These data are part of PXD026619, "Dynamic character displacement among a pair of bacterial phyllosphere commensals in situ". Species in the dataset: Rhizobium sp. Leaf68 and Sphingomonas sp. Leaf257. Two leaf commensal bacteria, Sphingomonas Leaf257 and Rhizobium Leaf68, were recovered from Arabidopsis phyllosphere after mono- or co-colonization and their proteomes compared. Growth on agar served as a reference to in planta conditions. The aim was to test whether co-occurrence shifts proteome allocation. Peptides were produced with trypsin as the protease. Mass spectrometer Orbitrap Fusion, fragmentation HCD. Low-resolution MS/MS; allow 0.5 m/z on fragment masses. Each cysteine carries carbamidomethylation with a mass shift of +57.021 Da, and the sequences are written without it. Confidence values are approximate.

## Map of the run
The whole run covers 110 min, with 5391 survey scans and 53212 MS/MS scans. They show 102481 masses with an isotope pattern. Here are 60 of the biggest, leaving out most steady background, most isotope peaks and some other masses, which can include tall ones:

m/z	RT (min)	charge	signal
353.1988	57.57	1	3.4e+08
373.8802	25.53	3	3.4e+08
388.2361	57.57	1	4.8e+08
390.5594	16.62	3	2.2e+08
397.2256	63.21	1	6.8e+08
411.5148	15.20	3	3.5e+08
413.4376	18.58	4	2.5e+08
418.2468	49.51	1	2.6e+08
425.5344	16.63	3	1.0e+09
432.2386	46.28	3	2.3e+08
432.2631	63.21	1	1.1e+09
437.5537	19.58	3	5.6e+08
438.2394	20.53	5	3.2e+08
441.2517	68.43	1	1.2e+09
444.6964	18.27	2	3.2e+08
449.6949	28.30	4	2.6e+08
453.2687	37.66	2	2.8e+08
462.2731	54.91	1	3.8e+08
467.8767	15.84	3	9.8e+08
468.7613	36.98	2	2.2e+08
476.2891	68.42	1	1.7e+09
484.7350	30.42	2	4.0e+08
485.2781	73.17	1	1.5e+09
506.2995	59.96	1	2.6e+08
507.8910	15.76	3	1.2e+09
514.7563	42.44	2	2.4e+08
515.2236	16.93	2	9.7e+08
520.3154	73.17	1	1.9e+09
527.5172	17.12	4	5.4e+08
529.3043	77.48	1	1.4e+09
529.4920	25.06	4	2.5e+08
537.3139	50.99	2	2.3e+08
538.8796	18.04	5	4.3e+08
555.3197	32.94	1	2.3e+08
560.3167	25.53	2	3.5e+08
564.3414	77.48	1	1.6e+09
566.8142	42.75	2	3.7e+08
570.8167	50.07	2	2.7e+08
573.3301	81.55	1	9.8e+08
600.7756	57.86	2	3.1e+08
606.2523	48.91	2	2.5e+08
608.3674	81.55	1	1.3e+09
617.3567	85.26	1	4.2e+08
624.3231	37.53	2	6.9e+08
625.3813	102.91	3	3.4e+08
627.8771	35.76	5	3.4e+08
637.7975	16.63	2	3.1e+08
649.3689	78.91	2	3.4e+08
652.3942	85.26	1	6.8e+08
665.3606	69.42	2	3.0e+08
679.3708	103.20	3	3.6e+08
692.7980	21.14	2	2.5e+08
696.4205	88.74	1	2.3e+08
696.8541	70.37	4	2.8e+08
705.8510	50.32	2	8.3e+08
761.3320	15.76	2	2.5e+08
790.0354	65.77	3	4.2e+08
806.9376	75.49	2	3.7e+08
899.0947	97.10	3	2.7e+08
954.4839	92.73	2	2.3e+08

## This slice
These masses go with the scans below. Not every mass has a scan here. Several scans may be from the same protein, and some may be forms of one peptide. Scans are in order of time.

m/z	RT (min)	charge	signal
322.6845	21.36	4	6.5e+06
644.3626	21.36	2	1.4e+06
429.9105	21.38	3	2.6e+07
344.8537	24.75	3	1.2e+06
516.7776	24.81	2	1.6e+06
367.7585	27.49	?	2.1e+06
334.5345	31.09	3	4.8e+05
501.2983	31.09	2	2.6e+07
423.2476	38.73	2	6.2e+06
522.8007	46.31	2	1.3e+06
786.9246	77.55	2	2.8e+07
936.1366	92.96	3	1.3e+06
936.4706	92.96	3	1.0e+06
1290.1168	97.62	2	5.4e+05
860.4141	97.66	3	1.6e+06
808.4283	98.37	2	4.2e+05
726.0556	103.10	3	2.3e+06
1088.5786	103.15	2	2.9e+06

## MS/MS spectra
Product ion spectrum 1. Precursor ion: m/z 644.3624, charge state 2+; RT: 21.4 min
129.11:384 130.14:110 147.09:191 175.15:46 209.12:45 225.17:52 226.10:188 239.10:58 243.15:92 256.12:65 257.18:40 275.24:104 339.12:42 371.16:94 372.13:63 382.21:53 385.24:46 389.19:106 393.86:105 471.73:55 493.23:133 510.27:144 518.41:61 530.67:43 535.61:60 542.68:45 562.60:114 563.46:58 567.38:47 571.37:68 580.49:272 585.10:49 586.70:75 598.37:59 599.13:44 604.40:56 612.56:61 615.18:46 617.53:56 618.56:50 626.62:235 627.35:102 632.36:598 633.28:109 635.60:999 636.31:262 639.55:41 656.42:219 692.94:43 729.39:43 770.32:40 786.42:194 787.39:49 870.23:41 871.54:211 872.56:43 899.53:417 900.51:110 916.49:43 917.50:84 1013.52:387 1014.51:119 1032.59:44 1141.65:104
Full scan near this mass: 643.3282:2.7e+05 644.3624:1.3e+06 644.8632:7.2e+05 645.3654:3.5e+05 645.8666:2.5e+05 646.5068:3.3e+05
Ion assignments: {"129.11": "y1-18", "147.09": "y1", "239.10": "b2-17", "256.12": "b2", "275.24": "y2", "371.16": "b3", "389.19": "y3", "393.86": "b7^2+", "518.41": "b4", "604.40": "a5", "632.36": "b5", "633.28": "b5 13C", "635.60": "precursor-18^2+", "656.42": "y6", "729.39": "b6", "786.42": "b7", "787.39": "b7 13C", "871.54": "a8", "899.53": "b8", "917.50": "y8", "1013.52": "b9", "1014.51": "b9 13C", "1032.59": "y9", "1141.65": "b10"}
Matches:
1. VRDFNPGLNKK: 99%
Source protein: Large ribosomal subunit protein uL4 (rplD, A0ABU5LVA6, Sphingomonas sanguinis)

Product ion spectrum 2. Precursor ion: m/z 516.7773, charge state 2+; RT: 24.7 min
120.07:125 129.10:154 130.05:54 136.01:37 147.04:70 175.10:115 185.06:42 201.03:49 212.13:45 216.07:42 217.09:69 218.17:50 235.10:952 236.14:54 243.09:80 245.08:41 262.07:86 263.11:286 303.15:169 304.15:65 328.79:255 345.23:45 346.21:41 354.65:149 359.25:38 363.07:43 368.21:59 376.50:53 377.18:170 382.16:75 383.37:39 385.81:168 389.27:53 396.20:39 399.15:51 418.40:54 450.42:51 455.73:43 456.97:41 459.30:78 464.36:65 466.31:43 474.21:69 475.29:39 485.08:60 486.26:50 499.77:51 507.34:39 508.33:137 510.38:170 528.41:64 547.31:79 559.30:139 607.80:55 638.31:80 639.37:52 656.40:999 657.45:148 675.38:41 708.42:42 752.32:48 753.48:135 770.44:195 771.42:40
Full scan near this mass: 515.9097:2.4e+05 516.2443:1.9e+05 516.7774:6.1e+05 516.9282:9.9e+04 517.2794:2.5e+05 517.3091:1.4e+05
Relative to scan 1, this peptide measures about 255.17 Da lighter. The peaks in common include scan 1's y1, y3 and y6. Shifted by that mass: scan 1's b4 to 263.11 (b2 here), b5 to 377.18 (b3 here), b6 to 474.21 (b4 here).
Ion assignments: {"120.07": "F immonium", "129.10": "y1-18", "147.04": "y1", "235.10": "a2", "245.08": "b2-18", "263.11": "b2", "328.79": "y6^2+", "377.18": "b3", "385.81": "y7^2+", "389.27": "y3", "474.21": "b4", "559.30": "y5", "656.40": "y6", "657.45": "y6 13C", "753.48": "y7-17", "770.44": "y7", "771.42": "y7 13C"}
Matches:
1. DFNPGLNKK: 99%
Source protein: Large ribosomal subunit protein uL4 (rplD, A0ABU5LVA6, Sphingomonas sanguinis)

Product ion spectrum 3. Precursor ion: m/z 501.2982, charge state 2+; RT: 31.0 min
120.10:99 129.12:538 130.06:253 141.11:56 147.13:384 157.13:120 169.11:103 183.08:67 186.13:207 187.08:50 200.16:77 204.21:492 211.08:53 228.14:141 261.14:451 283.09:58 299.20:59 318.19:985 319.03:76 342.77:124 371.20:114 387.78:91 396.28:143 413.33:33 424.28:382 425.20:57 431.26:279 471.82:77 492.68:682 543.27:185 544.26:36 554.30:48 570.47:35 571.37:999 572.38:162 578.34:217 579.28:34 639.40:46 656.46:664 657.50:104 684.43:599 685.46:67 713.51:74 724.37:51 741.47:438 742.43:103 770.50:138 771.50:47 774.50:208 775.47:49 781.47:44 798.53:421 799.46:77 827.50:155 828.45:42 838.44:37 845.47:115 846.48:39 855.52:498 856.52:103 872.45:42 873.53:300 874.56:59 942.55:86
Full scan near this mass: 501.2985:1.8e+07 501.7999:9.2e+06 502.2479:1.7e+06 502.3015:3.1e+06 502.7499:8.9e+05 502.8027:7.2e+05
Ion assignments: {"120.10": "F immonium", "129.12": "a1 or y1-18", "147.13": "y1", "186.13": "y2-18", "200.16": "a2", "204.21": "y2", "211.08": "b2-17", "228.14": "b2", "261.14": "y3", "318.19": "y4", "342.77": "b6^2+", "371.20": "b7^2+", "387.78": "y8^2+", "396.28": "a4", "413.33": "y5-18", "424.28": "b4", "425.20": "b4 13C", "431.26": "y5", "492.68": "precursor-18^2+", "554.30": "b5-17", "571.37": "b5", "572.38": "b5 13C", "578.34": "y6", "579.28": "y6 13C", "684.43": "b6", "685.46": "b6 13C", "713.51": "a7", "724.37": "b7-17", "741.47": "b7", "742.43": "b7 13C", "770.50": "a8", "774.50": "y8", "775.47": "y8 13C", "781.47": "b8-17", "798.53": "b8", "799.46": "b8 13C", "827.50": "a9 or y9-18", "838.44": "b9-17", "845.47": "y9", "846.48": "y9 13C", "855.52": "b9", "856.52": "b9 13C"}
Matches:
1. RAPVFIGGGK: 99%
Source protein: Large ribosomal subunit protein uL4 (rplD, A0ABU5LVA6, Sphingomonas sanguinis)

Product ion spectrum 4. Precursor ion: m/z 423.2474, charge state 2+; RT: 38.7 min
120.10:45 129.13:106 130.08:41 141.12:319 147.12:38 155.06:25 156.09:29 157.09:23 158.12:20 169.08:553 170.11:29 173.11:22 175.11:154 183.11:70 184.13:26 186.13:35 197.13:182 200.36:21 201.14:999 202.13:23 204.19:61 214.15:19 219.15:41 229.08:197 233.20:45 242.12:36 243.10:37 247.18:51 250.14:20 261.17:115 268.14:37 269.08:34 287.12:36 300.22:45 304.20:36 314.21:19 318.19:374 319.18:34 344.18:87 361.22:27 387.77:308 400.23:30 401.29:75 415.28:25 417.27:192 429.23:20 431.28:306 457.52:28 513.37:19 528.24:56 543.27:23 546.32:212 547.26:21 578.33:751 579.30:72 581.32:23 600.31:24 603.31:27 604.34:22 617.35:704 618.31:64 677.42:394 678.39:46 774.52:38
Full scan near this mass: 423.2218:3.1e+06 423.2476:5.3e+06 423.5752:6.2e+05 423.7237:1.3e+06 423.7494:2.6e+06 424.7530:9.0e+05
Relative to scan 3, this peptide measures about 156.10 Da lighter. The peaks in common include that scan's y1, y2, y3, y4, y5, y6, y8 and y8^2+. Shifted by that mass: scan 3's b4 to 268.14 (b3 here), b5 to 415.28 (b4 here), b6 to 528.24 (b5 here).
Ion assignments: {"120.10": "F immonium", "129.13": "y1-18", "141.12": "a2", "147.12": "y1", "169.08": "b2", "186.13": "y2-18", "204.19": "y2", "250.14": "b3-18", "261.17": "y3", "268.14": "b3", "300.22": "y4-18", "318.19": "y4", "387.77": "y8^2+", "415.28": "b4", "431.28": "y5", "528.24": "b5", "578.33": "y6", "579.30": "y6 13C", "677.42": "y7", "678.39": "y7 13C", "774.52": "y8"}
Matches:
1. APVFIGGGK: 99%
Source protein: Large ribosomal subunit protein uL4 (rplD, A0ABU5LVA6, Sphingomonas sanguinis)

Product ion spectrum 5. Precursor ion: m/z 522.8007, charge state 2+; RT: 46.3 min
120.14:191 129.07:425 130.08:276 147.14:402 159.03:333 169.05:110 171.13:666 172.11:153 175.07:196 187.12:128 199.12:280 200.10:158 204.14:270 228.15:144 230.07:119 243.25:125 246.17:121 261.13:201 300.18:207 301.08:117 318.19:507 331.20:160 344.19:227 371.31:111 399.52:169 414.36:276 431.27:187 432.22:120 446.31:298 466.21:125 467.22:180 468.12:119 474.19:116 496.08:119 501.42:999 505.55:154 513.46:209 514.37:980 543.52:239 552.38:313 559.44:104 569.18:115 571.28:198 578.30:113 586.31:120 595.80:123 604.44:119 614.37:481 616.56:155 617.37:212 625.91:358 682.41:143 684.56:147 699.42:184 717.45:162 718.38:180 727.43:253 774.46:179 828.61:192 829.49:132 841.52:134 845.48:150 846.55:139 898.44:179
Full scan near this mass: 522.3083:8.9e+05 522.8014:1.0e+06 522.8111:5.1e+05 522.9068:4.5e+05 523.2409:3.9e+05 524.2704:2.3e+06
Compared with scan 3, the neutral mass is about 43.00 Da heavier. The peaks in common include scan 3's y1, y2, y3, y4, y5, y6, y8 and y9. Shifted by that mass: scan 3's b4 to 467.22, b5 to 614.37, b6 to 727.43, b8 to 841.52, b9 to 898.44.
Ion assignments: {"120.14": "F immonium", "129.07": "y1-18", "147.14": "y1", "187.12": "y2-17", "200.10": "b1", "204.14": "y2", "243.25": "a2 or y3-18", "261.13": "y3", "300.18": "y4-18", "318.19": "y4", "431.27": "y5", "467.22": "b4", "578.30": "y6", "614.37": "b5", "727.43": "b6", "774.46": "y8", "841.52": "b8", "845.48": "y9", "898.44": "b9"}
Matches:
1. (carb)-RAPVFIGGGK: 90%
Source protein: Large ribosomal subunit protein uL4 (rplD, A0ABU5LVA6, Sphingomonas sanguinis)

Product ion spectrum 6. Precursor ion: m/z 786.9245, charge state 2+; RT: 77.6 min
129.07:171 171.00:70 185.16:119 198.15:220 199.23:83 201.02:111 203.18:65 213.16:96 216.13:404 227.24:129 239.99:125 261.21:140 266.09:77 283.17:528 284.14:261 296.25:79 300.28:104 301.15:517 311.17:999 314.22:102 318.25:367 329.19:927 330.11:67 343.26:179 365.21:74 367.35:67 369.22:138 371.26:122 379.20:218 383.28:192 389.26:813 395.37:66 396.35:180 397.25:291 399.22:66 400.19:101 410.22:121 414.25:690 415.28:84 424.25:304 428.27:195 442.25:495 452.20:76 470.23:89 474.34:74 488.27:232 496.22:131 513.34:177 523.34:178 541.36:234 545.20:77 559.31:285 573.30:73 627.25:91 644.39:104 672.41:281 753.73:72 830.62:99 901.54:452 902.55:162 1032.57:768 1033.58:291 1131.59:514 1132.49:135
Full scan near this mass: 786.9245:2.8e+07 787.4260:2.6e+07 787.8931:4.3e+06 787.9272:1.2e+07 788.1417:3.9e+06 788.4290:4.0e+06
Ion assignments: {"129.07": "b2", "198.15": "b3-18", "216.13": "b3", "261.21": "y2", "300.28": "y3-18", "301.15": "y3-17 or a4", "311.17": "b4-18", "318.25": "y3", "329.19": "b4", "371.26": "y4-18", "389.26": "y4", "414.25": "a5", "424.25": "b5-18", "442.25": "b5", "470.23": "y5-18", "488.27": "y5", "513.34": "a6", "523.34": "b6-18", "541.36": "b6", "559.31": "y6", "644.39": "a7", "672.41": "b7 or y7", "901.54": "y9", "902.55": "y9 13C", "1032.57": "y10", "1033.58": "y10 13C", "1131.59": "y11", "1132.49": "y11 13C"}
Matches:
1. AGSLIVMNDLAVAGNK: 99%
Source protein: Large ribosomal subunit protein uL4 (rplD, A0ABU5LVA6, Sphingomonas sanguinis)

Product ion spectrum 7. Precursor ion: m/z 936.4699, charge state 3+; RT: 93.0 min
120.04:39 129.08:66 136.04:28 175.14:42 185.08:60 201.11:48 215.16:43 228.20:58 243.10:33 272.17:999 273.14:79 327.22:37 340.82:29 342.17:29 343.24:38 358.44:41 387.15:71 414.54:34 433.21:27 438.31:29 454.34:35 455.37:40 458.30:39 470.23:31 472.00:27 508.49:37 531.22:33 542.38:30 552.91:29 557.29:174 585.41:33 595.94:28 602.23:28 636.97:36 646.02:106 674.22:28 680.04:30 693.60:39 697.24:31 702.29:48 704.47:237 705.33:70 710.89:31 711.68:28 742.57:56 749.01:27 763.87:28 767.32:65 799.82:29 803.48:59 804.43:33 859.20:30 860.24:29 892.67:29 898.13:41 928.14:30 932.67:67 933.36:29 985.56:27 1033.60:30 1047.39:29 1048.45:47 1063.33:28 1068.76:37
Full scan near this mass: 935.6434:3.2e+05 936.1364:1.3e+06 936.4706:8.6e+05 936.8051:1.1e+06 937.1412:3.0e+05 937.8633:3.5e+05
Ion assignments: {"120.04": "F immonium", "175.14": "y1", "228.20": "b2", "272.17": "y2", "327.22": "b3", "387.15": "y3", "438.31": "b4-17", "455.37": "b4", "542.38": "b5", "557.29": "y5", "646.02": "b13^2+", "704.47": "y6", "705.33": "y6 13C", "803.48": "y7", "804.43": "y7 13C", "1033.60": "b10"}
Matches:
1. VKVQSFAGTDAADIELNDEVFGLDPR isolated at M+1: 98%
Source protein: Large ribosomal subunit protein uL4 (rplD, A0ABU5LVA6, Sphingomonas sanguinis)

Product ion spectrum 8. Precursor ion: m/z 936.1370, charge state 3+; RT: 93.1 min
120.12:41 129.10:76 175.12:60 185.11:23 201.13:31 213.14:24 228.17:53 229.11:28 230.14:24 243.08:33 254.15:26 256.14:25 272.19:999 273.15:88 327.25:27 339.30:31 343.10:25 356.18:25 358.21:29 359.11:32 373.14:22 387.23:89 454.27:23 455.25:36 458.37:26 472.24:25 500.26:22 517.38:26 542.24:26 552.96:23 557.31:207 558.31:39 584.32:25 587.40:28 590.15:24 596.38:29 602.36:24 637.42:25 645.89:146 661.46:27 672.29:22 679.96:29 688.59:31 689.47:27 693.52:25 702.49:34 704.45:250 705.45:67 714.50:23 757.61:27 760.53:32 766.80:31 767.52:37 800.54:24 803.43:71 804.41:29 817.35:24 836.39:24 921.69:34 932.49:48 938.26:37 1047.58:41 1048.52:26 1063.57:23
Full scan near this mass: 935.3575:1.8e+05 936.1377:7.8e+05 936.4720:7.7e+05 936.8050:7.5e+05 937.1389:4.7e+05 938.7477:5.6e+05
Ion assignments: {"120.12": "F immonium", "175.12": "y1", "228.17": "b2", "254.15": "y2-18", "272.19": "y2", "327.25": "b3", "387.23": "y3", "455.25": "b4", "500.26": "y4", "542.24": "b5", "557.31": "y5", "558.31": "y5 13C", "645.89": "b13^2+", "704.45": "y6", "705.45": "y6 13C", "760.53": "b7", "803.43": "y7", "804.41": "y7 13C", "932.49": "y8", "1047.58": "y9", "1048.52": "y9 13C"}
Matches:
1. VKVQSFAGTDAADIELNDEVFGLDPR: 99%
Source protein: Large ribosomal subunit protein uL4 (rplD, A0ABU5LVA6, Sphingomonas sanguinis)

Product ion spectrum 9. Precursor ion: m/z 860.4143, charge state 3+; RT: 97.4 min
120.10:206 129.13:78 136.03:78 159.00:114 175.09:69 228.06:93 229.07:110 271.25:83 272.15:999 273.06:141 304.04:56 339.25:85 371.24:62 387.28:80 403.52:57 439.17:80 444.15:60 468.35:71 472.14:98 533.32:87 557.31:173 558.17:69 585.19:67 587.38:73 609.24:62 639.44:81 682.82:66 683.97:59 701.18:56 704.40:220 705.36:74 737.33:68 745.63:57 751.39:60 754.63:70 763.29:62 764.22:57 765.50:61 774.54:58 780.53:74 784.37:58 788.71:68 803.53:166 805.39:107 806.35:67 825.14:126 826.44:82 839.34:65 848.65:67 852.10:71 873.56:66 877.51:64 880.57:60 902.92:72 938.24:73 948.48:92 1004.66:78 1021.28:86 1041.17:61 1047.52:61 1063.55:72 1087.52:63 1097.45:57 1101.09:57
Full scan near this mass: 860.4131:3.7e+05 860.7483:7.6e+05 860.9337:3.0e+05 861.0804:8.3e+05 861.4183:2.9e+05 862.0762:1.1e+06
Relative to scan 8, the neutral mass is about 227.17 Da lighter. Shared peaks include scan 8's y1, y2, y3, y5, y6, y7 and y9. Moved by the same mass: that scan's b4 to 228.06 (b2 here), b7 to 533.32 (b5 here).
Ion assignments: {"120.10": "F immonium", "175.09": "y1", "228.06": "b2", "272.15": "y2", "387.28": "y3", "533.32": "b5", "557.31": "y5", "558.17": "y5 13C", "704.40": "y6", "705.36": "y6 13C", "803.53": "y7", "852.10": "y15^2+", "877.51": "b9", "948.48": "b10", "1047.52": "y9", "1063.55": "b11"}
Matches:
1. VQSFAGTDAADIELNDEVFGLDPR: 99%
Source protein: Large ribosomal subunit protein uL4 (rplD, A0ABU5LVA6, Sphingomonas sanguinis)

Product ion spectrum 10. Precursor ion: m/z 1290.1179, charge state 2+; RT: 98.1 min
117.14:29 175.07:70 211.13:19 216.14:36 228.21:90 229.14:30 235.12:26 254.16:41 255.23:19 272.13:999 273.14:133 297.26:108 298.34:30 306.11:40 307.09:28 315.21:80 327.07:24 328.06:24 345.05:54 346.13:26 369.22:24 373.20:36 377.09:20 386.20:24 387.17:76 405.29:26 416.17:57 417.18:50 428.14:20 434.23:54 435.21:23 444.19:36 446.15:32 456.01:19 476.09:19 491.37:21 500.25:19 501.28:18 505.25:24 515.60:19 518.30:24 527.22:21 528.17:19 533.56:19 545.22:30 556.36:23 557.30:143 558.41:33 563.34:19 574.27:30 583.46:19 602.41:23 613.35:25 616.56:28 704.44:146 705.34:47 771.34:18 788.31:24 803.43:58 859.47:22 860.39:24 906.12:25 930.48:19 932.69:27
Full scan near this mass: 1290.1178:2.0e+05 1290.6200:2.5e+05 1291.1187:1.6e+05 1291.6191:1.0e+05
The same neutral mass as scan 9, at another charge. Shared peaks include that scan's b2, y1, y2, y3, y5, y6 and y7.
Ion assignments: {"175.07": "y1", "211.13": "b2-17", "228.21": "b2", "254.16": "y2-18", "272.13": "y2", "297.26": "b3-18", "315.21": "b3", "369.22": "y3-18", "387.17": "y3", "434.23": "a4", "444.19": "b4-18", "500.25": "y4", "505.25": "a5", "557.30": "y5", "558.41": "y5 13C", "704.44": "y6", "705.34": "y6 13C", "788.31": "b8-18", "803.43": "y7", "859.47": "b9-18", "860.39": "b9-17"}
Matches:
1. VQSFAGTDAADIELNDEVFGLDPR: 90%
Source protein: Large ribosomal subunit protein uL4 (rplD, A0ABU5LVA6, Sphingomonas sanguinis)

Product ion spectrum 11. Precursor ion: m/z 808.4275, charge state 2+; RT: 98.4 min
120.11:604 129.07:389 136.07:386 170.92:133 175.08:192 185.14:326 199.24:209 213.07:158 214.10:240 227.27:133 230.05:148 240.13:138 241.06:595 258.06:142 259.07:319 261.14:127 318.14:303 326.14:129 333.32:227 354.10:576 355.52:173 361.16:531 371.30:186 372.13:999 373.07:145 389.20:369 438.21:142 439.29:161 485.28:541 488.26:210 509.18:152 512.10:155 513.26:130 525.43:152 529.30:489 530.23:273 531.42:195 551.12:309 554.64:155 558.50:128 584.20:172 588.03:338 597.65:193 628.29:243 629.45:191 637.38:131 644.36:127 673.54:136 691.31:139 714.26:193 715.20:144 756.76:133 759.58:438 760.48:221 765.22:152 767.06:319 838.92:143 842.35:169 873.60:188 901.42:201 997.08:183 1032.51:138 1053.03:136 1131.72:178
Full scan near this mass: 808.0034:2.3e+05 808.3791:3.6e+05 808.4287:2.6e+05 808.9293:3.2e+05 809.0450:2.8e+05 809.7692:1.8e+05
Compared with scan 6, the neutral mass is about 43.01 Da heavier. Recurring here: scan 6's y2, y3, y4, y5, y9 and y10. Moved by the same mass: scan 6's b3 to 259.07, b4 to 372.13, b5 to 485.28, b6 to 584.20.
Ion assignments: {"129.07": "y1-18", "241.06": "b3-18", "259.07": "b3", "261.14": "y2", "318.14": "y3", "354.10": "b4-18", "372.13": "b4", "373.07": "b4 13C", "389.20": "y4", "485.28": "b5", "488.26": "y5", "584.20": "b6", "901.42": "y9", "1032.51": "y10"}
Matches:
1. (carb)-AGSLIVMNDLAVAGNK: 90%
Source protein: Large ribosomal subunit protein uL4 (rplD, A0ABU5LVA6, Sphingomonas sanguinis)

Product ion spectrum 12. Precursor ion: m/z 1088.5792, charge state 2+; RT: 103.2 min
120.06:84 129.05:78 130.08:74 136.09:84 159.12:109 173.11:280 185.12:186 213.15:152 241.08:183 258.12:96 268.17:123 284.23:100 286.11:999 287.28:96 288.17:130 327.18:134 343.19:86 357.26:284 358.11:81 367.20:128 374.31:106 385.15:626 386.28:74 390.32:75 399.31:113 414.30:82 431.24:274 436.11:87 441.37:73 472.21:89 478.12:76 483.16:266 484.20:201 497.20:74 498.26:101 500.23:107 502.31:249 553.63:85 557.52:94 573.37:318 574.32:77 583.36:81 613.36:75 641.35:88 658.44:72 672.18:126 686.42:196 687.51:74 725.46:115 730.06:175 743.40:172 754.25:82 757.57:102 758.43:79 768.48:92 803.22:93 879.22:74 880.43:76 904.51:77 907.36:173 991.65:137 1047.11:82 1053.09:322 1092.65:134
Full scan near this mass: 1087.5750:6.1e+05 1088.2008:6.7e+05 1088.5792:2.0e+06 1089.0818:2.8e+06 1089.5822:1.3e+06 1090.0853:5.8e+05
Ion assignments: {"120.06": "F immonium", "129.05": "y1-18", "173.11": "b2", "258.12": "a3", "268.17": "b3-18", "286.11": "b3", "357.26": "a4 or y3-17", "367.20": "b4-18", "374.31": "y3", "385.15": "b4", "386.28": "b4 13C", "431.24": "y4", "498.26": "b5", "502.31": "y5", "573.37": "y6", "574.32": "y6 13C", "613.36": "b6", "686.42": "y7", "687.51": "y7 13C", "757.57": "y8", "904.51": "y9", "991.65": "y10", "1092.65": "y11"}
Matches:
1. TALVIDGDAVETSFALAAGNLK: 99%
Source protein: Large ribosomal subunit protein uL4 (rplD, A0ABU5LVA6, Sphingomonas sanguinis)

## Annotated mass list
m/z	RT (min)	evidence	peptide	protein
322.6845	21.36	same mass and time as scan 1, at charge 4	VRDFNPGLNKK	rplD
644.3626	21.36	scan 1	VRDFNPGLNKK	rplD
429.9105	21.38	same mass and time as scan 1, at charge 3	VRDFNPGLNKK	rplD
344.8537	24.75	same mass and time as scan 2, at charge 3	DFNPGLNKK	rplD
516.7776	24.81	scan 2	DFNPGLNKK	rplD
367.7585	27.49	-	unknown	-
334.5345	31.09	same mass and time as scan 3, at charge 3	RAPVFIGGGK	rplD
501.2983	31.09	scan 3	RAPVFIGGGK	rplD
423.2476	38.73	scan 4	APVFIGGGK	rplD
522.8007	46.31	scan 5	(carb)-RAPVFIGGGK	rplD
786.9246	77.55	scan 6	AGSLIVMNDLAVAGNK	rplD
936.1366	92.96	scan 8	VKVQSFAGTDAADIELNDEVFGLDPR	rplD
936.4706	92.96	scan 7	VKVQSFAGTDAADIELNDEVFGLDPR isolated at M+1	rplD
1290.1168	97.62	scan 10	VQSFAGTDAADIELNDEVFGLDPR	rplD
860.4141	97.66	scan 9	VQSFAGTDAADIELNDEVFGLDPR	rplD
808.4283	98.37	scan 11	(carb)-AGSLIVMNDLAVAGNK	rplD
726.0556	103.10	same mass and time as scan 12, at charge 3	TALVIDGDAVETSFALAAGNLK	rplD
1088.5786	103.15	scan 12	TALVIDGDAVETSFALAAGNLK	rplD

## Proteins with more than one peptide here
- Scans 1, 2, 3, 4, 5, 6, 7, 8, 9, 10, 11 and 12: 8 peptides of Large ribosomal subunit protein uL4 (rplD, A0ABU5LVA6, Sphingomonas sanguinis). These scans cover residues 3-28, 78-87, 93-103, 119-134 and 150-171 of its 208 residues.